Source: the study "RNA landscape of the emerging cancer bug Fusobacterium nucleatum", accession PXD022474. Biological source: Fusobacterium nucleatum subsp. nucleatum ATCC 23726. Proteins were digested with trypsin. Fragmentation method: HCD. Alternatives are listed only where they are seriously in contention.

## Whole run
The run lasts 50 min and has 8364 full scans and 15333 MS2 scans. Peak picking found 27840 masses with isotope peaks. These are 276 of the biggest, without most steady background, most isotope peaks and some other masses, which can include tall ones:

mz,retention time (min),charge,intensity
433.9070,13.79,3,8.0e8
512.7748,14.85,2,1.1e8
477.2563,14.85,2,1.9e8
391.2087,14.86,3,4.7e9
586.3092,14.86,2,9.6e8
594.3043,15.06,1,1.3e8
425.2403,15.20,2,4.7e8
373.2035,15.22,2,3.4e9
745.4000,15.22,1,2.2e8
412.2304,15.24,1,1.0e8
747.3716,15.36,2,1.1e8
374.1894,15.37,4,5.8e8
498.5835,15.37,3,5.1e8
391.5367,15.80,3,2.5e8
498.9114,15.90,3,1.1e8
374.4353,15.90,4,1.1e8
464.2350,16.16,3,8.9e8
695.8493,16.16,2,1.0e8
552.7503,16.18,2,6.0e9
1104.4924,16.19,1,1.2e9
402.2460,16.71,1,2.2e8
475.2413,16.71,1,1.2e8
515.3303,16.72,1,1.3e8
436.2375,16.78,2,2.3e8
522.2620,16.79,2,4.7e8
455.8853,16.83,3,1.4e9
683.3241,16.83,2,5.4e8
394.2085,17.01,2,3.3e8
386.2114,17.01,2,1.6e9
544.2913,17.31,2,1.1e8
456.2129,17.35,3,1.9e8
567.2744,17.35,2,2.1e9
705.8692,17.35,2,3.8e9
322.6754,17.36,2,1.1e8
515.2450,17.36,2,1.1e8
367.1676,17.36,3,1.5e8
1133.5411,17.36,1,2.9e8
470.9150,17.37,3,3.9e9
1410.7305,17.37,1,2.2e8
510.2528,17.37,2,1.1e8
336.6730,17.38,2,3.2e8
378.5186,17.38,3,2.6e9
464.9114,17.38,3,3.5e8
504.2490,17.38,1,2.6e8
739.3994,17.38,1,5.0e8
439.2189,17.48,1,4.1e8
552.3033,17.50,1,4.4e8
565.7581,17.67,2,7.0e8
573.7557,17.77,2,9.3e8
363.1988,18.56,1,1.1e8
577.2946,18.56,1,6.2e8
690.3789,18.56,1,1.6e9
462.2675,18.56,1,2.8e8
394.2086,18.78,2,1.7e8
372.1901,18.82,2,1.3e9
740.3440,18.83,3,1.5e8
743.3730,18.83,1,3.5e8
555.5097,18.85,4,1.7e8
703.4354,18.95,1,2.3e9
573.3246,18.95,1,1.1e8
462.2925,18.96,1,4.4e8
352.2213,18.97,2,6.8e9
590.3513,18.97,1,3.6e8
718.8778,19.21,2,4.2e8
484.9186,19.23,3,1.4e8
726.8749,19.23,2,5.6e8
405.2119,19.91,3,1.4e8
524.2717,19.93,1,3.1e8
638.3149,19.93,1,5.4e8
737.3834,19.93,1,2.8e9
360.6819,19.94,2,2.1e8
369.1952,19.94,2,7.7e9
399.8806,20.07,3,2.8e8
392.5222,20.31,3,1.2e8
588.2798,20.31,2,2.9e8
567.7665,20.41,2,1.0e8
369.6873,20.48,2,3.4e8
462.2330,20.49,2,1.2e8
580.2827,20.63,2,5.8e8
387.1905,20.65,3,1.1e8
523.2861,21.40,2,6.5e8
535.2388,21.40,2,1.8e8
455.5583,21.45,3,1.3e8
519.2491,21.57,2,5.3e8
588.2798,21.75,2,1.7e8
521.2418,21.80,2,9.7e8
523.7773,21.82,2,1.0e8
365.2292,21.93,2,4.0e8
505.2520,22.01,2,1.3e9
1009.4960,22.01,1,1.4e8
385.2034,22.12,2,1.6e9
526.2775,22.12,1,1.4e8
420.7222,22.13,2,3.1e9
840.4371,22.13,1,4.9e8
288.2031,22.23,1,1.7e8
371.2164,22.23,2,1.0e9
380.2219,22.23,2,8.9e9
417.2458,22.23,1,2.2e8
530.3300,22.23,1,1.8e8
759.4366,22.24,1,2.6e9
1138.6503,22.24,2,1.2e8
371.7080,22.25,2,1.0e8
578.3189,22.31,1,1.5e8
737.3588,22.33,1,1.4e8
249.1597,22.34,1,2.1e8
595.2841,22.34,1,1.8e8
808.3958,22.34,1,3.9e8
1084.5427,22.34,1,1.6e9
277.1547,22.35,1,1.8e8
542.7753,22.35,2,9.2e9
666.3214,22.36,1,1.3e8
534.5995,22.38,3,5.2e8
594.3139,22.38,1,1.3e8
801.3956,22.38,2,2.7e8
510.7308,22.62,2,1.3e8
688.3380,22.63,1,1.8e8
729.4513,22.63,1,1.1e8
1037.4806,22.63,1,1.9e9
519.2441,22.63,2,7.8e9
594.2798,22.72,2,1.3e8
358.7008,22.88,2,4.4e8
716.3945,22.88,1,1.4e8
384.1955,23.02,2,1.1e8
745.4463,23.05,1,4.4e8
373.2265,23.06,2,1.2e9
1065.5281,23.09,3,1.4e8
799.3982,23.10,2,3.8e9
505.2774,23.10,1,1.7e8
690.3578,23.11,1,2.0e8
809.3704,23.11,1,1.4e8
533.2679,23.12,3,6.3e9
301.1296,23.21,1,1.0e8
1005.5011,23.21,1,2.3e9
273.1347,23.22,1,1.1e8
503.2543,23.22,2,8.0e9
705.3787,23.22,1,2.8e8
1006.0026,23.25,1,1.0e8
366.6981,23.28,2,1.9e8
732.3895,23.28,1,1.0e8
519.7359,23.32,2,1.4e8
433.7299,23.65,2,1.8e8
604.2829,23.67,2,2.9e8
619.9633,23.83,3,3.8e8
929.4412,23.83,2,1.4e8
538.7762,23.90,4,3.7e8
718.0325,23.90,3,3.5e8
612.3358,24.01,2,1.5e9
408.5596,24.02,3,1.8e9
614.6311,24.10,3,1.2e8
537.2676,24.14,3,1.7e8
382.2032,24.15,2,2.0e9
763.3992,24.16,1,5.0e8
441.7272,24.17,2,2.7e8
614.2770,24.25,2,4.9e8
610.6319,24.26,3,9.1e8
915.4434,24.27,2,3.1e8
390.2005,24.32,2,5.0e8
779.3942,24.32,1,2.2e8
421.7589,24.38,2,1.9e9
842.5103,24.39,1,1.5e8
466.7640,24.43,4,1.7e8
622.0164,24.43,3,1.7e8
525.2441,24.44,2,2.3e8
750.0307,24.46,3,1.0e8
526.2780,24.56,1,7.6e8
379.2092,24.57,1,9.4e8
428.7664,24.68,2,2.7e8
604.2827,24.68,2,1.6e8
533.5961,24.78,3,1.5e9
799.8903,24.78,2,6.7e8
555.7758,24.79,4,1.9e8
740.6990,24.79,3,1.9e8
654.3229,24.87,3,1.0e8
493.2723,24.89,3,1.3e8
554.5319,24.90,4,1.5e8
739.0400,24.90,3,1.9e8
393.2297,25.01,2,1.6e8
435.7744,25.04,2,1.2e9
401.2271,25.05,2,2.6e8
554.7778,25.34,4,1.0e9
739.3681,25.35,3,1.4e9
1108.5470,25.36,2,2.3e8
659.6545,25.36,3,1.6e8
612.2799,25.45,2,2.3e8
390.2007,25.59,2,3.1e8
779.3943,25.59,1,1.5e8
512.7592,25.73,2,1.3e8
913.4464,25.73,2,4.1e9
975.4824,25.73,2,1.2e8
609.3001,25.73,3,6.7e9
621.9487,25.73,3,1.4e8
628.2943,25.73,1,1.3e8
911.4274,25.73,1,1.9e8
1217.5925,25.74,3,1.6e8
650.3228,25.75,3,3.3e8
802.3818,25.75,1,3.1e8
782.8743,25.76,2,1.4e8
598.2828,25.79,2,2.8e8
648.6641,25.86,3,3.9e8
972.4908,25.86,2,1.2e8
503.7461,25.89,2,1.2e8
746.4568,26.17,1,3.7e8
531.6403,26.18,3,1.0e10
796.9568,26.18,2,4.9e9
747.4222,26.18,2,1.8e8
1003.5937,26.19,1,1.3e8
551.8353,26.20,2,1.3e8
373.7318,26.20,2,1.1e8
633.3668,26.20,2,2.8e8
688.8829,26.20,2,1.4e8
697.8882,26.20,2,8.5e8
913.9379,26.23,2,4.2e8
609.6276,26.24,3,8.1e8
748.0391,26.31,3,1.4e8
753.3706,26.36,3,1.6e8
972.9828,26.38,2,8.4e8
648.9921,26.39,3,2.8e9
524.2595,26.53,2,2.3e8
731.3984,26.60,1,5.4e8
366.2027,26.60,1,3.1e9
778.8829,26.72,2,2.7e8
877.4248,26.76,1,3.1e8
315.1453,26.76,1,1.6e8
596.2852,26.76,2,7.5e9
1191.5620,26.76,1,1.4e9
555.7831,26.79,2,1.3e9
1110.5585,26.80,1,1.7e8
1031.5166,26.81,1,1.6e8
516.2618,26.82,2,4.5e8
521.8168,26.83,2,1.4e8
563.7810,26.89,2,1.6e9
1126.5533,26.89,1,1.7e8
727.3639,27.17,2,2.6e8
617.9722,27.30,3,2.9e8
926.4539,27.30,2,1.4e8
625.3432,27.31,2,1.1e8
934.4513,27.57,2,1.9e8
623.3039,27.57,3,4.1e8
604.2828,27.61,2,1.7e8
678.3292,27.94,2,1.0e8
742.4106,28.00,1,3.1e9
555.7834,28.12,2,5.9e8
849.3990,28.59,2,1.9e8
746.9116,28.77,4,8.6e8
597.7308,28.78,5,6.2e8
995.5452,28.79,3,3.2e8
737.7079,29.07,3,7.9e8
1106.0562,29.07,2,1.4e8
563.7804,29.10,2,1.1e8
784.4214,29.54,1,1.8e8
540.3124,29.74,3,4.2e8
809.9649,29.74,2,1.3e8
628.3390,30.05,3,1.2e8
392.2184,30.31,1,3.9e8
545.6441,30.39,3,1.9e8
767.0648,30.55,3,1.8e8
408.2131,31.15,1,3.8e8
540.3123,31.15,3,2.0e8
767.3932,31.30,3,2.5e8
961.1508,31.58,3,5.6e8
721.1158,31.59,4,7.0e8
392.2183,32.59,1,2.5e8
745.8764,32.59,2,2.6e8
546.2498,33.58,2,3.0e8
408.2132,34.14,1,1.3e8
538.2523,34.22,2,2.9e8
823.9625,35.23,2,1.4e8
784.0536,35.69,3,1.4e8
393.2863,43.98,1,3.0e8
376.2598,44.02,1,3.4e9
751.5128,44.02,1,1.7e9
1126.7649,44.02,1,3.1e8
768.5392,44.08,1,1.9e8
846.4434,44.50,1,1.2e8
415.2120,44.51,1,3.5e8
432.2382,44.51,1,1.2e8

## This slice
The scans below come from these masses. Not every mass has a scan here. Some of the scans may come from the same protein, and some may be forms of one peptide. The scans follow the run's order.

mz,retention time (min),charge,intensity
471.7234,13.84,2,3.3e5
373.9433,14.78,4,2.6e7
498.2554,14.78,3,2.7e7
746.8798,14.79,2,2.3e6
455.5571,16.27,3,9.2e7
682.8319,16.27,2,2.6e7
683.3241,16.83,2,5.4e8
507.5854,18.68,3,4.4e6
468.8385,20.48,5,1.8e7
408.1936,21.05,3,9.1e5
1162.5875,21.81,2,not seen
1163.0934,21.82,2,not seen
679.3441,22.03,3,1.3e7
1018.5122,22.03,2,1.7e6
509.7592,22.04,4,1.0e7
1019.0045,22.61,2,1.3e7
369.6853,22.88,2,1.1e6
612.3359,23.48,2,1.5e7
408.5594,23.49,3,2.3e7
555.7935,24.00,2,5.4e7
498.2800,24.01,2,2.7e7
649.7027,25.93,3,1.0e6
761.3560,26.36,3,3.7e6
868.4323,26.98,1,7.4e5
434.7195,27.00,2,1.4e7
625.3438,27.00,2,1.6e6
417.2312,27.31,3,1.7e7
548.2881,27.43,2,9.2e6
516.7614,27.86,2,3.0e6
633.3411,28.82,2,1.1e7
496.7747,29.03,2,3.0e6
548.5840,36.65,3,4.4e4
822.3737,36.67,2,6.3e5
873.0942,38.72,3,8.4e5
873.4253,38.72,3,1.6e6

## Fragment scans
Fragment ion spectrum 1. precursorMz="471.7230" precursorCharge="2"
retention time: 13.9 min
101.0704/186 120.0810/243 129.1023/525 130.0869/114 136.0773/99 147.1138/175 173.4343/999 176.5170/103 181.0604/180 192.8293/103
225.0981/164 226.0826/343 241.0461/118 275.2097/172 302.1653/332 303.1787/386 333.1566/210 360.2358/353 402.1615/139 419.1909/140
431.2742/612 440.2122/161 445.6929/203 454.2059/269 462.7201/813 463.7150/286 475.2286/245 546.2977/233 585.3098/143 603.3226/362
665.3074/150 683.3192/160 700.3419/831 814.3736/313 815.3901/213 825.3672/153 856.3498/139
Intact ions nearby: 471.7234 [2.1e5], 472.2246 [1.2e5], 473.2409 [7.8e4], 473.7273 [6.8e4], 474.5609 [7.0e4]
Possible sequences:
1) [Gln->pyro-Glu]-QNNGDAGRK (0.99)
Protein: Major outer membrane protein (HMPREF0397_1003, D5RCR8)
Explained peaks:
y7-NH3	700.3419
precursor-H2O^2	462.7201
y4	431.2742
y1-H2O	129.1023
y6	603.3226
y3	360.2358
b2	226.0826
y6^2	302.1653
y5	546.2977
immonium Q	101.0704
y1	147.1138
y6-H2O	585.3098
y1-NH3	130.0869

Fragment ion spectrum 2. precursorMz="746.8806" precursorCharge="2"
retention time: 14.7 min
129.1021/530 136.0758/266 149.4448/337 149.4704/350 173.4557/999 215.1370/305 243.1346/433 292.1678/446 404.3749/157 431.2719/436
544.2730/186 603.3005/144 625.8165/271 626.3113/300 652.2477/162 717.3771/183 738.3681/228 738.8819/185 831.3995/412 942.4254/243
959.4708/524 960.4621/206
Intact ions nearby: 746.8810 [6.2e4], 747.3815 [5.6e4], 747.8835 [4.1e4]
Possible sequences:
1) LEYKQNNGDAGRK (0.99)
Protein: Major outer membrane protein (HMPREF0397_1003, D5RCR8)
Explained peaks:
y1-H2O	129.1021
y9	959.4708
YK internal	292.1678
y4	431.2719
b2	243.1346
y8	831.3995
a2	215.1370
y11^2	625.8165
immonium Y	136.0758
y9-NH3	942.4254
precursor-NH3^2	738.3681
y10^2	544.2730
y7	717.3771

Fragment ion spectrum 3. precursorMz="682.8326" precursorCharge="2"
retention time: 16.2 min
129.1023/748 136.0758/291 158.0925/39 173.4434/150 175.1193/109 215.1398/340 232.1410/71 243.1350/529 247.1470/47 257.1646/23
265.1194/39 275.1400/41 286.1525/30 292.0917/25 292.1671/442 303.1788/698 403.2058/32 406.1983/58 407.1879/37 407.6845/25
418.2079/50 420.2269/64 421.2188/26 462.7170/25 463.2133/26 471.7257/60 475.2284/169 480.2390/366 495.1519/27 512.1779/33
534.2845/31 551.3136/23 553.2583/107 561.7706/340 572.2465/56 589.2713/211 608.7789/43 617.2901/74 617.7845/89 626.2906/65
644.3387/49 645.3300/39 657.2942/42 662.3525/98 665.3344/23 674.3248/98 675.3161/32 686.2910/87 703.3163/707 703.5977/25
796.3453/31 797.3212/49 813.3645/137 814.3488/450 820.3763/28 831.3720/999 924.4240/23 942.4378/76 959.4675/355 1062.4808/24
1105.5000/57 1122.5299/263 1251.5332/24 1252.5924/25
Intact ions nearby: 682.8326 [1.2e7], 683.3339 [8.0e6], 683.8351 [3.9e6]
Against scan 2, this peptide measures about 128.10 Da lighter. Recurring here: scan 2's b2. Moved by the same mass, divided by the ion's charge: scan 2's y4 to 303.1788 (y3 here), y7 to 589.2713 (y6 here), y8 to 703.3163 (y7 here), y9 to 831.3720 (y8 here), y11^2 to 561.7706 (y10^2 here).
Possible sequences:
1) LEYKQNNGDAGR (0.99)
Protein: Major outer membrane protein (HMPREF0397_1003, D5RCR8)
Explained peaks:
y8	831.3720
y7	703.3163
y3	303.1788
b2	243.1350
y8-NH3	814.3488
YK internal	292.1671
y9^2	480.2390
y9	959.4675
a2	215.1398
y10^2	561.7706
immonium Y	136.0758
y10	1122.5299
y6	589.2713
y5	475.2284
y8-H2O	813.3645
y1	175.1193
y10-NH3^2	553.2583
precursor-NH3^2	674.3248
b5	662.3525
y11-NH3^2	617.7845
y7-NH3	686.2910
y9-NH3	942.4378
y11-H2O^2	617.2901
y2	232.1410
y11^2	626.2906
YKQ internal	420.2269
y9-NH3^2	471.7257
b3	406.1983
y10-NH3	1105.5000
y6-NH3	572.2465
y4	418.2079
b5-H2O	644.3387
y1-NH3	158.0925
b5-NH3	645.3300
y8-H2O^2	407.1879
y3-NH3	286.1525
b9	1062.4808

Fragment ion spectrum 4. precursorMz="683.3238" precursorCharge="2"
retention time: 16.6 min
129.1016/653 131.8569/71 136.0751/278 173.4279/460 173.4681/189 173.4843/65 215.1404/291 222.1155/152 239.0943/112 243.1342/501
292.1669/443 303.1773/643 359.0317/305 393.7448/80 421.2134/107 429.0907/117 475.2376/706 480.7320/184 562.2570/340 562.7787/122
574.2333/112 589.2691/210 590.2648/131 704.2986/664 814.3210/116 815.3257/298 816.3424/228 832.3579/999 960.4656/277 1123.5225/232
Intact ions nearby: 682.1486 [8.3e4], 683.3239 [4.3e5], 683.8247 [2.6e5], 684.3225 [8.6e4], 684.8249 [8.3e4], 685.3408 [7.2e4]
Relative to scan 3, the neutral mass is about 0.98 Da heavier. The peaks in common include scan 3's b2, y3 and y6. Moved by the same mass, divided by the ion's charge: that scan's y7 to 704.2986, y8 to 832.3579, y9 to 960.4656, y9^2 to 480.7320, y10 to 1123.5225.
Possible sequences:
1) LEYKQN[Deamidated]NGDAGR (0.65)
2) LEYKQNN[Deamidated]GDAGR (0.30)
The site of the modification is ambiguous.
Protein: Major outer membrane protein (HMPREF0397_1003, D5RCR8)
Explained peaks, assuming the first:
y8	832.3579
y7	704.2986
y3	303.1773
b2	243.1342
YK internal	292.1669
y10^2	562.2570
y8-NH3	815.3257
a2	215.1404
immonium Y	136.0751
y9	960.4656
y10	1123.5225
y6	589.2691
y9^2	480.7320

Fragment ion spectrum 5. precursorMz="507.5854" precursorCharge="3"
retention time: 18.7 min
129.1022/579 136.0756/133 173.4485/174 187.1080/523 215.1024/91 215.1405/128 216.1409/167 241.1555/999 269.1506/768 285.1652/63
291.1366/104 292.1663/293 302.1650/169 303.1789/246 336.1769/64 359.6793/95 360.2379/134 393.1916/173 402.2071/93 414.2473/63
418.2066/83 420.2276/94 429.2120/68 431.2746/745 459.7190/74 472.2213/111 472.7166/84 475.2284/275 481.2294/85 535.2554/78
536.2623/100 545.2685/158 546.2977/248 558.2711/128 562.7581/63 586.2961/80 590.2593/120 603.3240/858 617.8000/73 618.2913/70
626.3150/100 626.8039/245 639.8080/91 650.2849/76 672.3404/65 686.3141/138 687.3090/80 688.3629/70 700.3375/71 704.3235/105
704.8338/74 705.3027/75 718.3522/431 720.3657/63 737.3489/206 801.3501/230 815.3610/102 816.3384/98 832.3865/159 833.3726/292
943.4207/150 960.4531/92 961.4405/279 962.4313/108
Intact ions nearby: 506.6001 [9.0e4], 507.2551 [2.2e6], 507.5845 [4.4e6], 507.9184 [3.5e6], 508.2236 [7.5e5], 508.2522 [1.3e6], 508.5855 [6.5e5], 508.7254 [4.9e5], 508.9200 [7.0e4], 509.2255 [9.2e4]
Against scan 2, the neutral mass is about 27.99 Da heavier. The peaks in common include scan 2's y4. Shifted by that mass, divided by the ion's charge: scan 2's y10^2 to 558.2711, y11^2 to 639.8080.
Possible sequences:
1) LEYK[Formyl]QNNGDAGRK (0.65)
2) [Formyl]-LEYKQNNGDAGRK (0.15)
3) anything else (0.20)
The site of the modification is ambiguous.
Protein: Major outer membrane protein (HMPREF0397_1003, D5RCR8)
Explained peaks, assuming the first:
y6	603.3240
y4	431.2746
y1-H2O	129.1022
y5	546.2977
y6^2	302.1650
y4^2	216.1409
b4-NH3	545.2685
y3	360.2379
immonium Y	136.0756
y10^2	558.2711
a2	215.1405
y12^2	704.3235
y11^2	639.8080
y6-NH3	586.2961
b7^2	459.7190
y7-NH3	700.3375
b5-H2O	672.3404
AGR internal	285.1652
y4-NH3	414.2473

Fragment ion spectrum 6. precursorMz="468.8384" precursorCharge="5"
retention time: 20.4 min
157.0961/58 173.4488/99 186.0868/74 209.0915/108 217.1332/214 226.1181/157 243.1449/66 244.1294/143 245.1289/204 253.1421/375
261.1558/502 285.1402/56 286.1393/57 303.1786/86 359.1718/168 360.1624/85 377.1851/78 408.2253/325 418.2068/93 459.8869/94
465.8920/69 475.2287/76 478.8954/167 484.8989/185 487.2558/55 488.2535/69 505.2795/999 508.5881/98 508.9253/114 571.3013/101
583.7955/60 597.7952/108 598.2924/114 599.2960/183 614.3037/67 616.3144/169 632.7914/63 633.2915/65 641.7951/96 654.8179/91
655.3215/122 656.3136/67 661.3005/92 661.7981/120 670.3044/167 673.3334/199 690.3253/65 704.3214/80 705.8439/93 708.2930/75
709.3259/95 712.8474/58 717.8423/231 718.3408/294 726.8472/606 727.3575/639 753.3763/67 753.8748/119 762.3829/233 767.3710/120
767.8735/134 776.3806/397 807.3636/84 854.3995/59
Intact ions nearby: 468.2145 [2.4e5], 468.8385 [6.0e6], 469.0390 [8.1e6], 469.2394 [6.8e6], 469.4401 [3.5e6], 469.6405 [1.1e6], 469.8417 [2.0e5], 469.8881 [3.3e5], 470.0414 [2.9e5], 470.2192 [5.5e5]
Possible sequences:
1) LGYQHKW[Oxidation]AGHNSGVVGQPFNK (0.35)
2) anything else (0.65)
Protein: Major outer membrane protein (HMPREF0397_1003, D5RCR8), if the peptide is right
Explained peaks:
y4	505.2795
b13^2	726.8472
y2	261.1558
b14^2	776.3806
y4^2	253.1421
y3	408.2253
b13-H2O^2 isotope	718.3408
b13-H2O^2	717.8423
PF-CO internal	217.1332
PF internal	245.1289
y6-NH3	673.3334
b13^3	484.8989
b5	599.2960
y5-NH3	616.3144
PFN internal	359.1718
QP internal	226.1181
y2-NH3	244.1294
b14-NH3^2	767.8735
b11^2 isotope	655.3215
b14-H2O^2	767.3710
b10^2 isotope	598.2924
b10^2	597.7952
a5	571.3013
b11^2	654.8179
GQ internal	186.0868
y4-NH3	488.2535
b12^3	465.8920
y2-H2O	243.1449
GV internal	157.0961

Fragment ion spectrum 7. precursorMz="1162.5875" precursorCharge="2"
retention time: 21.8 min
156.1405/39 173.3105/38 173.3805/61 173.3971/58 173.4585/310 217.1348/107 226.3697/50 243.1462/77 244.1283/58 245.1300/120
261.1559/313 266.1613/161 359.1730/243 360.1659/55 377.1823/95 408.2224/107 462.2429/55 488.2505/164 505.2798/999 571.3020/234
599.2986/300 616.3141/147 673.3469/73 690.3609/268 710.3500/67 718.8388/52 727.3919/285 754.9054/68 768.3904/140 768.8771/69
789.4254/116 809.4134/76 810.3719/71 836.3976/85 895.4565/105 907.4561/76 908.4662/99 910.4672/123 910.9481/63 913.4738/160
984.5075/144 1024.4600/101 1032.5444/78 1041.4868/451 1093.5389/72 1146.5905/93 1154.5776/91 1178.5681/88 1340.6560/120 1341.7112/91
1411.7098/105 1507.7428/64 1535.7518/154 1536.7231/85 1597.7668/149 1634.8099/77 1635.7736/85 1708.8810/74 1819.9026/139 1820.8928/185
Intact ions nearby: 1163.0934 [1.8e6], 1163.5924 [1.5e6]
Possible sequences:
1) LGYQHKWAGHNSGVVGQPFNK (0.99)
Protein: Major outer membrane protein (HMPREF0397_1003, D5RCR8)
Explained peaks:
y4	505.2798
y2	261.1559
b5	599.2986
b6	727.3919
y6	690.3609
PFN internal	359.1730
a5	571.3020
b17 isotope	1820.8928
y4-NH3	488.2505
HK internal	266.1613
b7	913.4738
b14	1535.7518
y15	1597.7668
y5-NH3	616.3141
b8	984.5075
b14^2	768.3904
b17	1819.9026
b17^2	910.4672
y13	1340.6560
PF internal	245.1300
y7	789.4254
PF-CO internal	217.1348
y3	408.2224
b7-H2O	895.4565
y14	1411.7098
y11	1146.5905
b10	1178.5681
y10	1032.5444
y2-H2O	243.1462
b15	1634.8099
b15-NH3^2	809.4134
y16-NH3	1708.8810
b6-NH3	710.3500
y2-NH3	244.1283
b4	462.2429
b13^2	718.8388

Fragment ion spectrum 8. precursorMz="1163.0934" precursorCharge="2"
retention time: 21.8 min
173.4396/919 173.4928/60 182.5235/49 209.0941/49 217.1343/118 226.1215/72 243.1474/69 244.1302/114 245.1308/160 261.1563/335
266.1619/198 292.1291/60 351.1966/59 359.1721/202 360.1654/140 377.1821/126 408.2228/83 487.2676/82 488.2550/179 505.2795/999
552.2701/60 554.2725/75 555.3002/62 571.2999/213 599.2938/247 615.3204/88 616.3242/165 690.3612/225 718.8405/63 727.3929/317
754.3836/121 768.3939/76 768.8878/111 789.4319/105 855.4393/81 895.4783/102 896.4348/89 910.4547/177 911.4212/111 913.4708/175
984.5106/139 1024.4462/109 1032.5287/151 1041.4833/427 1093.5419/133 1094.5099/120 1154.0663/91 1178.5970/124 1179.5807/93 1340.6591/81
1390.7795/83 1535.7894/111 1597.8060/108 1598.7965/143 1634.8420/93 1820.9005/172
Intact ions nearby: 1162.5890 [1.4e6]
Possible sequences:
1) LGYQHKWAGHNSGVVGQPFNK isolated at M+1 (0.99)
Protein: Major outer membrane protein (HMPREF0397_1003, D5RCR8)
Explained peaks:
y4	505.2795
y2	261.1563
b6	727.3929
b5	599.2938
y6	690.3612
a5	571.2999
PFN internal	359.1721
HK internal	266.1619
y4-NH3	488.2550
b17^2	910.4547
b7	913.4708
y5-NH3	616.3242
PF internal	245.1308
y10	1032.5287
y15 isotope	1598.7965
b8	984.5106
b10	1178.5970
PF-CO internal	217.1343
y2-NH3	244.1302
y15	1597.8060
y7	789.4319
b7-H2O	895.4783
b15	1634.8420
precursor-NH3^2	1154.0663
b7-NH3	896.4348
y3	408.2228
y4-H2O	487.2676
y13	1340.6591
b14^2	768.3939
QP internal	226.1215
y2-H2O	243.1474
b13^2	718.8405
YQ internal	292.1291

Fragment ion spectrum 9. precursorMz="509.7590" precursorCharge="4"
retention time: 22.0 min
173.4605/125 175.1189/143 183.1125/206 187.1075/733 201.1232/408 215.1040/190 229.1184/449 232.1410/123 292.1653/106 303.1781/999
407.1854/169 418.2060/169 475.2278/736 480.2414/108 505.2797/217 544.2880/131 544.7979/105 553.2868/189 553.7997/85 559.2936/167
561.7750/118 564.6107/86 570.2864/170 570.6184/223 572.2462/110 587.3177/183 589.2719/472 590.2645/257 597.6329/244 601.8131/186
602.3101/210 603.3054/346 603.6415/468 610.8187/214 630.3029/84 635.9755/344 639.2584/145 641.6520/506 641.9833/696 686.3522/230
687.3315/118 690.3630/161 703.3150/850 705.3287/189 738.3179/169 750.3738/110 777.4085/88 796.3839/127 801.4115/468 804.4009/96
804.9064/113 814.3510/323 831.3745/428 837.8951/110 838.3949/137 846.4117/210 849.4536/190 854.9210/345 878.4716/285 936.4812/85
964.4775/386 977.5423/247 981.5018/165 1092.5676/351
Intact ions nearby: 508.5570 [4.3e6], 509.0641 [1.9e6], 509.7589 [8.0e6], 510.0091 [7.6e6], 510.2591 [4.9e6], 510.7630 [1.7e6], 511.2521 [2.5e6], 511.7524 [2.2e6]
Relative to scan 3, this peptide measures about 671.36 Da heavier. The peaks in common include that scan's y3, y4, y5, y6, y7, y8, y9^2 and y10^2.
Possible sequences:
1) IDVTSRLEYKQNNGDAGR (0.99)
Protein: Major outer membrane protein (HMPREF0397_1003, D5RCR8)
Explained peaks:
y3	303.1781
y7	703.3150
y5	475.2278
DV-CO internal	187.1075
y17^3 isotope	641.9833
y17^3	641.6520
y6	589.2719
y16^3 isotope	603.6415
b2	229.1184
y8	831.3745
a2	201.1232
y16^3	603.3054
y15^2	854.9210
y8-NH3	814.3510
y15^3 isotope	570.6184
y15-NH3^2	846.4117
DV internal	215.1040
y15^3	570.2864
y8-H2O^2	407.1854
y4	418.2060
y1	175.1189
y2	232.1410
y10^2	561.7750
y14^2 isotope	804.9064
y6-NH3	572.2462
y9^2	480.2414
YK internal	292.1653
y14^2	804.4009

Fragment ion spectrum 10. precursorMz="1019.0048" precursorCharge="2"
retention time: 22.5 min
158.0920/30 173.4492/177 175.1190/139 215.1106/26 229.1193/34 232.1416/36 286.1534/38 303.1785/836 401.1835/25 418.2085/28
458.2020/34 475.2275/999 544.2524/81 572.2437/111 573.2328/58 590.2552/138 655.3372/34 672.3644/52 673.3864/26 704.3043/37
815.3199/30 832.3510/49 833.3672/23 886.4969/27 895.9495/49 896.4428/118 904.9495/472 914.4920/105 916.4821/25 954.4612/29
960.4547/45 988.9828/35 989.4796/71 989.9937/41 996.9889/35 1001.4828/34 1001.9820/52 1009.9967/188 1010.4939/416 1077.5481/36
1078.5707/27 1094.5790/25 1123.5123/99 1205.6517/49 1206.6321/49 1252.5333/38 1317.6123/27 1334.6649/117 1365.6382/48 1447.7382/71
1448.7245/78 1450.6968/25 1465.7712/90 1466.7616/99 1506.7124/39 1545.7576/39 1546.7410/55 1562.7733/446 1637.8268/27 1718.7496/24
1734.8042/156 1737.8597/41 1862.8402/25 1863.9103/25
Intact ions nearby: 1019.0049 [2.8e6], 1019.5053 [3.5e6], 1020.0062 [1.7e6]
Relative to scan 9, this peptide measures about 0.99 Da heavier. The peaks in common include scan 9's b2, y1, y2, y3, y4 and y5. Moved by the same mass: scan 9's y6 to 590.2552, y7 to 704.3043, y8 to 832.3510.
Possible sequences:
1) IDVTSRLEYKQNN[Deamidated]GDAGR (0.99)
Protein: Major outer membrane protein (HMPREF0397_1003, D5RCR8)
Explained peaks:
y5	475.2275
y3	303.1785
y16^2	904.9495
b13	1562.7733
precursor-NH3^2	1010.4939
precursor-H2O^2	1009.9967
b15	1734.8042
y1	175.1190
y6	590.2552
y16-NH3^2	896.4428
y6-H2O	572.2437
b8	914.4920
y10	1123.5123
b12	1447.7382
y6-NH3	573.2328
b6	672.3644
y8	832.3510
b10	1205.6517
y16-H2O^2	895.9495
y12	1365.6382
y9	960.4547
b13-NH3	1545.7576
y11	1252.5333
y3-NH3	286.1534
y7	704.3043
b9	1077.5481
y2	232.1416
y5-NH3	458.2020
b6-NH3	655.3372
b2	229.1193
y8-NH3	815.3199
y1-NH3	158.0920
y4	418.2085
a8	886.4969
y2-NH3	215.1106
y4-NH3	401.1835

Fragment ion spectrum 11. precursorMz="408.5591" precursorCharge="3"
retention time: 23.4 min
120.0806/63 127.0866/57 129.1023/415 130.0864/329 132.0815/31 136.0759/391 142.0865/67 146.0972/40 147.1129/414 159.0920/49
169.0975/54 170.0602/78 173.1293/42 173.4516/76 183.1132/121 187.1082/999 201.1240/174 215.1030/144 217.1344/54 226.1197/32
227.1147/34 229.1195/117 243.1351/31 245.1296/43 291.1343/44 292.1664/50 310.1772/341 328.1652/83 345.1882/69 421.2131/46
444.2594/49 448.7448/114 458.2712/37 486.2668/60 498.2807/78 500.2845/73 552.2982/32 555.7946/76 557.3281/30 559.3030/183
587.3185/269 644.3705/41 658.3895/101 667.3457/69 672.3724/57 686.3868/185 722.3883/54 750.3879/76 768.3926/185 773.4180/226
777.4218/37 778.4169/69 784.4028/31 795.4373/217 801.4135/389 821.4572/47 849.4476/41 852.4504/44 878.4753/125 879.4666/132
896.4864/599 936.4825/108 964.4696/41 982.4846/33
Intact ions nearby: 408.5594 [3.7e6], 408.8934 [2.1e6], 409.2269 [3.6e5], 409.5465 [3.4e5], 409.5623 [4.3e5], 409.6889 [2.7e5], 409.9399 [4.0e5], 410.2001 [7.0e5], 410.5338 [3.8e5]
Compared with scan 10, the neutral mass is about 813.34 Da lighter. Shared peaks include that scan's b2 and b6. Shifted by that mass, divided by the ion's charge: that scan's y9 to 147.1129 (y1 here), y10 to 310.1772 (y2 here), y12 to 552.2982 (y4 here), y16^2 to 498.2807 (y8^2 here).
Possible sequences:
1) IDVTSRLEYK (0.99)
Protein: Major outer membrane protein (HMPREF0397_1003, D5RCR8)
Explained peaks:
y7	896.4864
y1-H2O	129.1023
y1	147.1129
immonium Y	136.0759
y2	310.1772
y1-NH3	130.0864
y6	795.4373
a2	201.1240
y7-NH3	879.4666
y7-H2O	878.4753
b2	229.1195
y7^2	448.7448
y8^2	498.2807
y9^2	555.7946
y6-NH3	778.4169
TSR internal	345.1882
SRLE internal	486.2668
b6	672.3724
y2-H2O	292.1664
VTSR internal	444.2594
y3-H2O	421.2131
a6	644.3705
TSRL internal	458.2712
y6-H2O	777.4218
y4	552.2982

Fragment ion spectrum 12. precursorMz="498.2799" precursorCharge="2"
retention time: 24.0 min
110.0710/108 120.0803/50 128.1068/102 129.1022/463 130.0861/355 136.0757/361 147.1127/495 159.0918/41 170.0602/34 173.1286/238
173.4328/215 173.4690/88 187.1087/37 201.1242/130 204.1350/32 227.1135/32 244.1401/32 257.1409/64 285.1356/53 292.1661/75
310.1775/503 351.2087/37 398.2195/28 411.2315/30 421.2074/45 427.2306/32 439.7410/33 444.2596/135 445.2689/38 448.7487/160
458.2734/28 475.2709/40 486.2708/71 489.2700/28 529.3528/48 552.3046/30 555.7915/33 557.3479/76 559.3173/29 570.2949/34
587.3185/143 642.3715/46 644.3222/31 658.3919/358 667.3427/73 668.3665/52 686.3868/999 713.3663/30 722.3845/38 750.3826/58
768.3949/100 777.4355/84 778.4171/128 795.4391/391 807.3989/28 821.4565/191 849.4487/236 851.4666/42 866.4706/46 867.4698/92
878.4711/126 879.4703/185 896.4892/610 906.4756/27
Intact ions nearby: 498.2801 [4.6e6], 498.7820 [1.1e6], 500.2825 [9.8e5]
Against scan 11, this peptide measures about 228.11 Da lighter. The peaks in common include that scan's y1, y2, y4, y6, y7 and y7^2. Shifted by that mass: scan 11's b6 to 444.2596 (b4 here).
Possible sequences:
1) VTSRLEYK (0.99)
Protein: Major outer membrane protein (HMPREF0397_1003, D5RCR8)
Explained peaks:
b6	686.3868
y7	896.4892
y2	310.1775
y1	147.1127
y1-H2O	129.1022
y6	795.4391
immonium Y	136.0757
a6	658.3919
y1-NH3	130.0861
a2	173.1286
b7	849.4487
a7	821.4565
y7-NH3	879.4703
y7^2	448.7487
b4	444.2596
b2	201.1242
y6-NH3	778.4171
y7-H2O	878.4711
y6-H2O	777.4355
b5	557.3479
y2-H2O	292.1661
SRLE internal	486.2708
y3-H2O	421.2074
y7-H2O^2	439.7410
SR internal	244.1401
b4-NH3	427.2306
y4	552.3046
precursor-H2O^2	489.2700
y6^2	398.2195
TSRL internal	458.2734

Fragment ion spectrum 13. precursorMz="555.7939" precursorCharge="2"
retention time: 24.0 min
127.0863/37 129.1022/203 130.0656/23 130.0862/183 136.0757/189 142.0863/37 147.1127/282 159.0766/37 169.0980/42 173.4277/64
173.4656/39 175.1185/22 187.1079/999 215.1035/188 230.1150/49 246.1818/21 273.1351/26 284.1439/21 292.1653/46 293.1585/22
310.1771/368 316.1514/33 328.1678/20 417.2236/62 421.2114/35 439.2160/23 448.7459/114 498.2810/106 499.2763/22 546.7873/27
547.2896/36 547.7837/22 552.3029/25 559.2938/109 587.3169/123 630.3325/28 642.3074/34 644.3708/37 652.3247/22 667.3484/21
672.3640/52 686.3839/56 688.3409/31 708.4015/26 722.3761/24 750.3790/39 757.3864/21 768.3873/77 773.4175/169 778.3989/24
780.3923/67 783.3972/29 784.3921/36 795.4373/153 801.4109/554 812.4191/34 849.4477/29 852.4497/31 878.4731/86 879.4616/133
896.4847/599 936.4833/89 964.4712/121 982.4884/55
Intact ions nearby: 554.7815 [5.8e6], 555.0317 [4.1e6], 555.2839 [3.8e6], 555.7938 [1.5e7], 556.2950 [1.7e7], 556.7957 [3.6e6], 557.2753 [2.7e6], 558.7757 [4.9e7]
Relative to scan 11, this peptide measures about 113.08 Da lighter. Shared peaks include scan 11's y1, y2, y4, y6, y7, y7^2 and y8^2.
Possible sequences:
1) DVTSRLEYK (0.99)
Protein: Major outer membrane protein (HMPREF0397_1003, D5RCR8)
Explained peaks:
a2	187.1079
y7	896.4847
b7	801.4109
y2	310.1771
y1	147.1127
y1-H2O	129.1022
immonium Y	136.0757
b2	215.1035
y1-NH3	130.0862
a7	773.4175
y6	795.4373
y7-NH3	879.4616
b8	964.4712
y7^2	448.7459
y8^2	498.2810
a8	936.4833
y7-H2O	878.4731
b6	672.3640
y2-H2O	292.1653
a6	644.3708
precursor-H2O^2 isotope	547.2896
b7-NH3	784.3921
y3-H2O	421.2114
b3	316.1514
b7-H2O	783.3972
precursor-H2O^2	546.7873
y5	708.4015
y4	552.3029
y6-NH3	778.3989
y3	439.2160

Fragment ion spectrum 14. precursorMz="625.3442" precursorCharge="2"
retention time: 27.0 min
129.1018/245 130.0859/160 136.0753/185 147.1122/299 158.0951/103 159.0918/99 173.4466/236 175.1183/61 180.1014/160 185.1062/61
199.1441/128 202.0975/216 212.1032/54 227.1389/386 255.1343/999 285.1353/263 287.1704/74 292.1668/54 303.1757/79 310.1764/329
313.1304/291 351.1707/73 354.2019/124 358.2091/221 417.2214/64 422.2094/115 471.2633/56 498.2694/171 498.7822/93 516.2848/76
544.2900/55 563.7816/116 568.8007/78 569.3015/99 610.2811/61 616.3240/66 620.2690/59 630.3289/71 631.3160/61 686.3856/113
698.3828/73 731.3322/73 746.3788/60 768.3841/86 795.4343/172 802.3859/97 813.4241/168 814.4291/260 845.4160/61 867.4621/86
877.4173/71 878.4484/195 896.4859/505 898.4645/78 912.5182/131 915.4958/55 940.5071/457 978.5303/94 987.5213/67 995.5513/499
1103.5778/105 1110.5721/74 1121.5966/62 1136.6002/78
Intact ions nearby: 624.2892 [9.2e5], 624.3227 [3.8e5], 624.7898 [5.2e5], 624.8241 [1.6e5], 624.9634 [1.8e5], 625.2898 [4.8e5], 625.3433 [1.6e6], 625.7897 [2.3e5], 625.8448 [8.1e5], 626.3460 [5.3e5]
Relative to scan 11, this peptide measures about 26.02 Da heavier. Recurring here: scan 11's y1, y2, y6 and y7. Shifted by that mass: scan 11's b2 to 255.1343, b6 to 698.3828.
Possible sequences:
1) [Delta:H(2)C(2)]-IDVTSRLEYK (0.60)
2) anything else (0.40)
Protein: Major outer membrane protein (HMPREF0397_1003, D5RCR8), if the peptide is right
Explained peaks:
b2	255.1343
y7	896.4859
y8	995.5513
b8	940.5071
a2	227.1389
y2	310.1764
y1	147.1122
y1-H2O	129.1018
immonium Y	136.0753
y6	795.4343
y1-NH3	130.0859
a8	912.5182
b3	354.2019
b9	1103.5778
y8-NH3	978.5303
y9	1110.5721
b6	698.3828
y2-H2O	292.1668

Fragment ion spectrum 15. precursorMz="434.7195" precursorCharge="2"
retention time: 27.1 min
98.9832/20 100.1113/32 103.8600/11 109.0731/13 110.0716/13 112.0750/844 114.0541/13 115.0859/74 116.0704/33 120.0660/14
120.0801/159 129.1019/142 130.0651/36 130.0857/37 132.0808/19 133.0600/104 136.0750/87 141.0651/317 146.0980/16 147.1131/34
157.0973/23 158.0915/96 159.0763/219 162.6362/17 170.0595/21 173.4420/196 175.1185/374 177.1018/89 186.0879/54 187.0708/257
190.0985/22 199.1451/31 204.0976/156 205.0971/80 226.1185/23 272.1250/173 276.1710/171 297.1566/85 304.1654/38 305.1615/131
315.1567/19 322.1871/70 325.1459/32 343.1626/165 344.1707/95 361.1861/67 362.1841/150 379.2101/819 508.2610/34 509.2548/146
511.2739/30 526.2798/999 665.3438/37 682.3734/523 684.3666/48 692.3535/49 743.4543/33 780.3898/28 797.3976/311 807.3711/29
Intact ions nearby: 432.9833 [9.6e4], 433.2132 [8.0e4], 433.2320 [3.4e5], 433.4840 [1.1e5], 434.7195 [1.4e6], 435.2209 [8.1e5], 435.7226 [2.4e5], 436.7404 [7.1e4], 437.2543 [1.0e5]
Possible sequences:
1) ADK[Formyl]FGFR (0.90)
Protein: Major outer membrane protein (HMPREF0397_1003, D5RCR8)
Explained peaks:
y4	526.2798
y3	379.2101
y5	682.3734
y1	175.1185
y6	797.3976
b2	187.0708
a2	159.0763
DK[Formyl] internal	272.1250
K[Formyl]F-CO internal	276.1710
b3	343.1626
immonium F	120.0801
y3-NH3	362.1841
y4-NH3	509.2548
y2-NH3	305.1615
y1-NH3	158.0915
FG-CO internal	177.1018
FG internal	205.0971
y2	322.1871
K[Formyl]FG internal	361.1861
K[Formyl]F internal	304.1654
y5-NH3	665.3438
K[Formyl]FGF internal	508.2610
b3-H2O	325.1459

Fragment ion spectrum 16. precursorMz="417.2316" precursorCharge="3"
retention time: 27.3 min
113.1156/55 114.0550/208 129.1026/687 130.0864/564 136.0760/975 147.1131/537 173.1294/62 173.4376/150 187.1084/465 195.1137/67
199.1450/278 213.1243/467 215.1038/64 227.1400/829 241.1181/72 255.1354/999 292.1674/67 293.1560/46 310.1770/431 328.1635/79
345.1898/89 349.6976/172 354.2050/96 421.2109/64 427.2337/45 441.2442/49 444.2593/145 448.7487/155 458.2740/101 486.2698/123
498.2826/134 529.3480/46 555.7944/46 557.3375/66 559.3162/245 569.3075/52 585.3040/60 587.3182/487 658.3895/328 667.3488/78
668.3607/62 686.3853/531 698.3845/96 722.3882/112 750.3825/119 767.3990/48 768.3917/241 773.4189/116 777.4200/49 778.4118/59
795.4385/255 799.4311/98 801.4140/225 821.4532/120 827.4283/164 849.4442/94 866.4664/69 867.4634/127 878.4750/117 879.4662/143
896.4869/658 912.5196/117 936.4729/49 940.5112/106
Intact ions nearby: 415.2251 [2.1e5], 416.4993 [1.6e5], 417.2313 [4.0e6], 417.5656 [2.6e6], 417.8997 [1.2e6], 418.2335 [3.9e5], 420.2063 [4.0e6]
Compared with scan 11, the neutral mass is about 26.02 Da heavier. Shared peaks include that scan's y1, y2, y6, y7, y7^2, y8^2 and y9^2. Shifted by that mass: that scan's b2 to 255.1354, b6 to 698.3845.
Possible sequences:
1) [Delta:H(2)C(2)]-IDVTSRLEYK (0.90)
Protein: Major outer membrane protein (HMPREF0397_1003, D5RCR8)
Explained peaks:
b2	255.1354
immonium Y	136.0760
a2	227.1400
y1-H2O	129.1026
y7	896.4869
y1-NH3	130.0864
y1	147.1131
DV-CO internal	187.1084
y2	310.1770
y6	795.4385
b6^2	349.6976
y7^2	448.7487
VTSR internal	444.2593
y7-NH3	879.4662
y8^2	498.2826
SRLE internal	486.2698
a8	912.5196
y7-H2O	878.4750
b8	940.5112
TSRL internal	458.2740
b6	698.3845
b3	354.2050
TSR internal	345.1898
y2-H2O	292.1674
y3-H2O	421.2109
DV internal	215.1038
y6-NH3	778.4118
y6-H2O	777.4200
y9^2	555.7944

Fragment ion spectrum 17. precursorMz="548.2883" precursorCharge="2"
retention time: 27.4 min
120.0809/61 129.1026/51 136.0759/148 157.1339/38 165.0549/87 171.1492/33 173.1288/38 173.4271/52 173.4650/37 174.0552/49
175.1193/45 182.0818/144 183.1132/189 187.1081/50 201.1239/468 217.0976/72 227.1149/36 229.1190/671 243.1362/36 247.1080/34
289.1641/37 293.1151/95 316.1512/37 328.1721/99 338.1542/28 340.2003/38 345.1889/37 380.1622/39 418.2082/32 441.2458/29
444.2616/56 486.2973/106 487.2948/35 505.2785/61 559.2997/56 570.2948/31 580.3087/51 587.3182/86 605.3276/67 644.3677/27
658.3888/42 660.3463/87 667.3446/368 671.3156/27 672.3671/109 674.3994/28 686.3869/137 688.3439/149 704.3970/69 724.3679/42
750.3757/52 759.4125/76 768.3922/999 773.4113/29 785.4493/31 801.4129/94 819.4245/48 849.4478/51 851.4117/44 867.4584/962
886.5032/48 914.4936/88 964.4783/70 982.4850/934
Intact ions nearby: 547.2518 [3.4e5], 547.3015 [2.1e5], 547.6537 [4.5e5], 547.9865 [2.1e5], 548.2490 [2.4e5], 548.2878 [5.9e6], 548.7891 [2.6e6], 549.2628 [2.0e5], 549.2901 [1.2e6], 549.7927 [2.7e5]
Against scan 11, the neutral mass is about 128.09 Da lighter. Recurring here: that scan's b2 and b6. Moved by the same mass: scan 11's y2 to 182.0818 (y1 here), y6 to 667.3446 (y5 here), y7 to 768.3922 (y6 here).
Possible sequences:
1) IDVTSRLEY (0.99)
Protein: Major outer membrane protein (HMPREF0397_1003, D5RCR8)
Explained peaks:
y6	768.3922
y7	867.4584
y8	982.4850
b2	229.1190
a2	201.1239
y5	667.3446
immonium Y	136.0759
y1	182.0818
b6	672.3671
b6-NH3^2	328.1721
y2-H2O	293.1151
b8	914.4936
y8-H2O	964.4783
y6-H2O	750.3757
y7-H2O	849.4478
y4	580.3087
a8	886.5032
TSR internal	345.1889
DVT internal	316.1512
LE internal	243.1362
b7	785.4493

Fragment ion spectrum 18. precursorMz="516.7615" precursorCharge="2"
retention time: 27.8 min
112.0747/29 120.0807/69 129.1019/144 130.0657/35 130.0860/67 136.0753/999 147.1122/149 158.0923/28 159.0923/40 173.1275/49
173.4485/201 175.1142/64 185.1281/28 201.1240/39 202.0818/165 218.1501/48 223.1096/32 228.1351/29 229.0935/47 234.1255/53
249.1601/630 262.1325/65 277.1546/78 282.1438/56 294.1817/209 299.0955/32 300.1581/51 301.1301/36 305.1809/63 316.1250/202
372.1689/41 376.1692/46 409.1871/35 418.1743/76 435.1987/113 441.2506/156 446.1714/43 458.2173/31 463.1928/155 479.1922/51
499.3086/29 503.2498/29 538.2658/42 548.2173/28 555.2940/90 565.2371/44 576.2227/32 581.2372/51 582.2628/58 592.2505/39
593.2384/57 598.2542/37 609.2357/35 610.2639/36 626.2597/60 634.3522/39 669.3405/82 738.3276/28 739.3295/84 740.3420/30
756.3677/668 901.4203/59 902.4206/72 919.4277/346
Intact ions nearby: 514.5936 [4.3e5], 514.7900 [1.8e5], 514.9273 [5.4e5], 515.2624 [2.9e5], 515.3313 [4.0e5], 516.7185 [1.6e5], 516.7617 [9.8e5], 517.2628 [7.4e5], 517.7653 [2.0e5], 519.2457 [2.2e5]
Possible sequences:
1) IYSNNFFK (0.99)
Protein: Major outer membrane protein (HMPREF0397_1003, D5RCR8)
Explained peaks:
immonium Y	136.0753
y6	756.3677
a2	249.1601
y7	919.4277
y2	294.1817
SNN internal	316.1250
SN internal	202.0818
y3	441.2506
SNNF internal	463.1928
y1	147.1122
y1-H2O	129.1019
y4	555.2940
b6	739.3295
y5	669.3405
b2	277.1546
immonium F	120.0807
y1-NH3	130.0860
y7-H2O	901.4203
YSNN internal	479.1922
NN internal	229.0935
y4-NH3	538.2658
NFF internal	409.1871

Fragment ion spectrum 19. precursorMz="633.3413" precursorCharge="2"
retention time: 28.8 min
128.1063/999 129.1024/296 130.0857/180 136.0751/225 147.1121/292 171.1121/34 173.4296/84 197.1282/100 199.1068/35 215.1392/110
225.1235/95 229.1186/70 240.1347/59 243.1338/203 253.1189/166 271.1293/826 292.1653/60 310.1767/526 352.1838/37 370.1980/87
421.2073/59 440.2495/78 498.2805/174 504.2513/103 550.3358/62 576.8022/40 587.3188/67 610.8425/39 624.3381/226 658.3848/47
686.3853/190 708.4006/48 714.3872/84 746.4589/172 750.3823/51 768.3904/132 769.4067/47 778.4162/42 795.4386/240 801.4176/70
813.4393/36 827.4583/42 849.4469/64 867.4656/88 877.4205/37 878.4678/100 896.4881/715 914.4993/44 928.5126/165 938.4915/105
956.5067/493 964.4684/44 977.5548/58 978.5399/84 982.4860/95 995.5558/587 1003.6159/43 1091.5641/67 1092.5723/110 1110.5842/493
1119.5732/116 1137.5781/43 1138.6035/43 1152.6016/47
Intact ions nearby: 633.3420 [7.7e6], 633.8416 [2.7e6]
Relative to scan 11, this peptide measures about 42.01 Da heavier. Recurring here: that scan's y1, y2, y6, y7 and y8^2. Shifted by that mass: that scan's b2 to 271.1293, b6 to 714.3872.
Possible sequences:
1) [Acetyl]-IDVTSRLEYK (0.80)
2) anything else (0.20)
Protein: Major outer membrane protein (HMPREF0397_1003, D5RCR8), if the peptide is right
Explained peaks:
a1	128.1063
b2	271.1293
y7	896.4881
y8	995.5558
y2	310.1767
b8	956.5067
y9	1110.5842
y1-H2O	129.1024
y1	147.1121
y6	795.4386
precursor-H2O^2	624.3381
immonium Y	136.0751
a2	243.1338
a6	686.3853
y1-NH3	130.0857
y8^2	498.2805
b2-H2O	253.1189
a8	928.5126
b9	1119.5732
y9-H2O	1092.5723
b8-H2O	938.4915
y7-H2O	878.4678
b3	370.1980
y8-NH3	978.5399
b6	714.3872
y2-H2O	292.1653
y3-H2O	421.2073
y8-H2O	977.5548
y5	708.4006
y6-NH3	778.4162
b7	827.4583
b3-H2O	352.1838

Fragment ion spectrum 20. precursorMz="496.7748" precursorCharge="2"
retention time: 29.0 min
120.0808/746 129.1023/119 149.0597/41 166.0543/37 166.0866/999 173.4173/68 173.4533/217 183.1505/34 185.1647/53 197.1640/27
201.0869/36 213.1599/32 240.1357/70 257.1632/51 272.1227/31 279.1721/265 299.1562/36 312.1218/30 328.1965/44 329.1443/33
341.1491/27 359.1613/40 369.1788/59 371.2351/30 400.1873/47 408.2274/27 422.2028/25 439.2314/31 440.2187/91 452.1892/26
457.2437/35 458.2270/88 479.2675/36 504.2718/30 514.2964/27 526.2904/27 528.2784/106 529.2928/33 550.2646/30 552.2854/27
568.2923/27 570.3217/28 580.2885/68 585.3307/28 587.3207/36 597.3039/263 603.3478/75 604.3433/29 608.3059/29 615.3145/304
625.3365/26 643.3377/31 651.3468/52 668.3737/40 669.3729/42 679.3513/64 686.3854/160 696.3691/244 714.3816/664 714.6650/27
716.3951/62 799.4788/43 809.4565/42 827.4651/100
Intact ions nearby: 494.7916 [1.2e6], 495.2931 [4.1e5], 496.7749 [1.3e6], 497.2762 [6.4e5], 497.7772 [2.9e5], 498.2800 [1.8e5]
Possible sequences:
1) KQAEASVLF (0.99)
Protein: Major outer membrane protein (HMPREF0397_1003, D5RCR8)
Explained peaks:
y1	166.0866
immonium F	120.0808
b7	714.3816
b6	615.3145
y2	279.1721
b6-H2O	597.3039
b7-H2O	696.3691
a7	686.3854
b5	528.2784
b8	827.4651
b4-NH3	440.2187
b2-NH3	240.1357
VL-CO internal	185.1647
b2	257.1632
QAEA internal	400.1873
b3	328.1965
b8-H2O	809.4565
AE internal	201.0869
b6-H2O^2	299.1562
a6	587.3207
b4	457.2437
QAE internal	329.1443
VL internal	213.1599
b4-H2O	439.2314

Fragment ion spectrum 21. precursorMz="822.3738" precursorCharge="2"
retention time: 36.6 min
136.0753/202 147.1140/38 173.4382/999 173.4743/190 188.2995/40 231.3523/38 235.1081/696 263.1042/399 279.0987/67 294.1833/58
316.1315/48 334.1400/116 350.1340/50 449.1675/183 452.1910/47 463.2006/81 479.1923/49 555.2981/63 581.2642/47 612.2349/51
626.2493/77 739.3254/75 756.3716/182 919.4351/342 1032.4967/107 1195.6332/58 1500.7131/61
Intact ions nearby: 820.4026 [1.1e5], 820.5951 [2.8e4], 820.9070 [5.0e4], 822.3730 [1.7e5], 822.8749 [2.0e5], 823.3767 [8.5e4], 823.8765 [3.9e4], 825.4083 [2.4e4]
Compared with scan 18, this peptide measures about 611.22 Da heavier. Shared peaks include scan 18's y1, y2, y4, y6 and y7.
Possible sequences:
1) DFADYIYSNNFFK (0.99)
Protein: Major outer membrane protein (HMPREF0397_1003, D5RCR8)
Explained peaks:
a2	235.1081
b2	263.1042
y7	919.4351
immonium Y	136.0753
b4	449.1675
y6	756.3716
b3	334.1400
DY internal	279.0987
y4	555.2981
y2	294.1833
b5	612.2349
ADY internal	350.1340
YSNN internal	479.1923
b3-H2O	316.1315
y1	147.1140

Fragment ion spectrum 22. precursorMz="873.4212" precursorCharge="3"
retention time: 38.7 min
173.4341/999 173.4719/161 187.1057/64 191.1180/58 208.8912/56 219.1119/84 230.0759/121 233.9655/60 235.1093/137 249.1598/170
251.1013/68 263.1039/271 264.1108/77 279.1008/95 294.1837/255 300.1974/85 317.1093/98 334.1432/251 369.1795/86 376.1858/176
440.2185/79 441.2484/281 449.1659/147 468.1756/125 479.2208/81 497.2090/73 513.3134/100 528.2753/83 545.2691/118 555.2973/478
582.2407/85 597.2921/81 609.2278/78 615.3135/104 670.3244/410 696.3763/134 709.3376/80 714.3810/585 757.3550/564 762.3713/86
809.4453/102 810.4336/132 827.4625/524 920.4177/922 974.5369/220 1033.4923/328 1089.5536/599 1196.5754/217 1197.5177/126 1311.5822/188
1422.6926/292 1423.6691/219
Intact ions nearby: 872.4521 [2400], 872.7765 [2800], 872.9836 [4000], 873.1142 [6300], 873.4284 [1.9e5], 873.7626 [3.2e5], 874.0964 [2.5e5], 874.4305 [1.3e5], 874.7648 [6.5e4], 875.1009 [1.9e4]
Compared with scan 18, this peptide measures about 1585.73 Da heavier. Shared peaks include scan 18's y2, y3 and y4.
Possible sequences:
1) KQAEASVLFDFADYIYSN[Deamidated]NFFK (0.90)
2) KQAEASVLFDFADYIYSNN[Deamidated]FFK (0.10)
The site of the modification is ambiguous.
Protein: Major outer membrane protein (HMPREF0397_1003, D5RCR8)
Explained peaks, assuming the first:
y7	920.4177
b10	1089.5536
b7	714.3810
y6	757.3550
b8	827.4625
y4	555.2973
y5	670.3244
y8	1033.4923
b13	1422.6926
y3	441.2484
FD internal	263.1039
y2	294.1837
DFA internal	334.1432
b9	974.5369
y9	1196.5754
y10	1311.5822
LFD internal	376.1858
DFAD internal	449.1659
FD-CO internal	235.1093
b7-H2O	696.3763
b8-NH3	810.4336
N[Deamidated]N internal	230.0759
b6	615.3135
b8-H2O	809.4453
SN[Deamidated]N internal	317.1093
DY internal	279.1008
a3	300.1974
FA internal	219.1119
b5	528.2753
b6-H2O	597.2921
b4-NH3	440.2185
YS internal	251.1013
FA-CO internal	191.1180

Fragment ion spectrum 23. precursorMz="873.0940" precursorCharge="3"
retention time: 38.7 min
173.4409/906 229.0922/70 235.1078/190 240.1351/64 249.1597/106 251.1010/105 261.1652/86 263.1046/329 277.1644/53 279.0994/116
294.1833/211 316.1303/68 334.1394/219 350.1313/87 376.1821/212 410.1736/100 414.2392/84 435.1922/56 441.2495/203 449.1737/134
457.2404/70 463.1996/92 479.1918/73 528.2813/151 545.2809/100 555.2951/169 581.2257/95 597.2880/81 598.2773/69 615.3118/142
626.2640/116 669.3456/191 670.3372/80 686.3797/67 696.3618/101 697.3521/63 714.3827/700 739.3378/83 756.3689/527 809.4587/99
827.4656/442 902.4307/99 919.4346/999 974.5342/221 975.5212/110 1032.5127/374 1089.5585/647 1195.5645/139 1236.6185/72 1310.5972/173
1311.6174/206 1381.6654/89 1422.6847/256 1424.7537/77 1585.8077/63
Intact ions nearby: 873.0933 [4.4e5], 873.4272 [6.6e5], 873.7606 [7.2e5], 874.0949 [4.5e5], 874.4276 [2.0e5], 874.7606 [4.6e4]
Relative to scan 22, the neutral mass is about 0.98 Da lighter. Shared peaks include scan 22's b7, b8, b9, b10, b13, y2, y3 and y4. Shifted by that mass: that scan's y5 to 669.3456, y6 to 756.3689, y7 to 919.4346, y8 to 1032.5127, y10 to 1310.5972.
Possible sequences:
1) KQAEASVLFDFADYIYSNNFFK (0.99)
Protein: Major outer membrane protein (HMPREF0397_1003, D5RCR8)
Explained peaks:
y7	919.4346
b7	714.3827
b10	1089.5585
y6	756.3689
b8	827.4656
y8	1032.5127
FD internal	263.1046
b13	1422.6847
b9	974.5342
DFA internal	334.1394
y2	294.1833
y3	441.2495
y5	669.3456
FD-CO internal	235.1078
y10	1310.5972
y4	555.2951
b5	528.2813
b6	615.3118
y9	1195.5645
DY internal	279.0994
b7-H2O	696.3618
FDF internal	410.1736
b10^2	545.2809
b8-H2O	809.4587
y11	1381.6654
b8^2	414.2392
y6-NH3	739.3378
b6-H2O	597.2880
YSNN internal	479.1918
b11	1236.6185
NN internal	229.0922
b4	457.2404
b6-NH3	598.2773
b2-NH3	240.1351
b7-NH3	697.3521

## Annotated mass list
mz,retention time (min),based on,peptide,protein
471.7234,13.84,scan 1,[Gln->pyro-Glu]-QNNGDAGRK,Major outer membrane protein (D5RCR8)
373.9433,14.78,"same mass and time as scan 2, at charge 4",LEYKQNNGDAGRK,Major outer membrane protein (D5RCR8)
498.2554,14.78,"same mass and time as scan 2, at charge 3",LEYKQNNGDAGRK,Major outer membrane protein (D5RCR8)
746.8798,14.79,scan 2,LEYKQNNGDAGRK,Major outer membrane protein (D5RCR8)
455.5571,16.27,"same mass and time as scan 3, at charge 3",LEYKQNNGDAGR,Major outer membrane protein (D5RCR8)
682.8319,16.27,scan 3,LEYKQNNGDAGR,Major outer membrane protein (D5RCR8)
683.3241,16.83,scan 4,LEYKQN[Deamidated]NGDAGR (site uncertain),Major outer membrane protein (D5RCR8)
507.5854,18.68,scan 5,LEYK[Formyl]QNNGDAGRK (site uncertain),Major outer membrane protein (D5RCR8)
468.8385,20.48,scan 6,LGYQHKW[Oxidation]AGHNSGVVGQPFNK (only a guess),"Major outer membrane protein (D5RCR8), if the peptide is right"
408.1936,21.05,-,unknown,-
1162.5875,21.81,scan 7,LGYQHKWAGHNSGVVGQPFNK,Major outer membrane protein (D5RCR8)
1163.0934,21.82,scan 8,LGYQHKWAGHNSGVVGQPFNK isolated at M+1,Major outer membrane protein (D5RCR8)
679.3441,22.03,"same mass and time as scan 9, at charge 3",IDVTSRLEYKQNNGDAGR,Major outer membrane protein (D5RCR8)
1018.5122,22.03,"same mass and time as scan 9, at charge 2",IDVTSRLEYKQNNGDAGR,Major outer membrane protein (D5RCR8)
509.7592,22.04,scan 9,IDVTSRLEYKQNNGDAGR,Major outer membrane protein (D5RCR8)
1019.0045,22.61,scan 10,IDVTSRLEYKQNN[Deamidated]GDAGR,Major outer membrane protein (D5RCR8)
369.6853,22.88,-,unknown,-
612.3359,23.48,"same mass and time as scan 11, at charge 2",IDVTSRLEYK,Major outer membrane protein (D5RCR8)
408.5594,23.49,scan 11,IDVTSRLEYK,Major outer membrane protein (D5RCR8)
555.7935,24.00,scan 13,DVTSRLEYK,Major outer membrane protein (D5RCR8)
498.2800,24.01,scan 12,VTSRLEYK,Major outer membrane protein (D5RCR8)
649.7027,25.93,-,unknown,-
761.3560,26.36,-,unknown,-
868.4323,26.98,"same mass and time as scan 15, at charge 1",ADK[Formyl]FGFR,Major outer membrane protein (D5RCR8)
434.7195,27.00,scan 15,ADK[Formyl]FGFR,Major outer membrane protein (D5RCR8)
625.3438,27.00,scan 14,[Delta:H(2)C(2)]-IDVTSRLEYK (uncertain),"Major outer membrane protein (D5RCR8), if the peptide is right"
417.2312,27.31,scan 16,[Delta:H(2)C(2)]-IDVTSRLEYK,Major outer membrane protein (D5RCR8)
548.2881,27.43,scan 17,IDVTSRLEY,Major outer membrane protein (D5RCR8)
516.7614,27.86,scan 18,IYSNNFFK,Major outer membrane protein (D5RCR8)
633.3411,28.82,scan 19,[Acetyl]-IDVTSRLEYK (uncertain),"Major outer membrane protein (D5RCR8), if the peptide is right"
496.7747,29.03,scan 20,KQAEASVLF,Major outer membrane protein (D5RCR8)
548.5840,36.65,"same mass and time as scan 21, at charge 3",DFADYIYSNNFFK,Major outer membrane protein (D5RCR8)
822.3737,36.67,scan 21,DFADYIYSNNFFK,Major outer membrane protein (D5RCR8)
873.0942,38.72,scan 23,KQAEASVLFDFADYIYSNNFFK,Major outer membrane protein (D5RCR8)
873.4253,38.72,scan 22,KQAEASVLFDFADYIYSN[Deamidated]NFFK (site uncertain),Major outer membrane protein (D5RCR8)

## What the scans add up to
- Scans 1, 2, 3, 4, 5, 7, 8, 9, 10, 11, 12, 13, 15, 16, 17, 18, 20, 21, 22 and 23: 14 peptides of Major outer membrane protein (HMPREF0397_1003, D5RCR8). These scans cover residues 147-214 of its 368 residues. Scans 6, 14 and 19 may belong here too.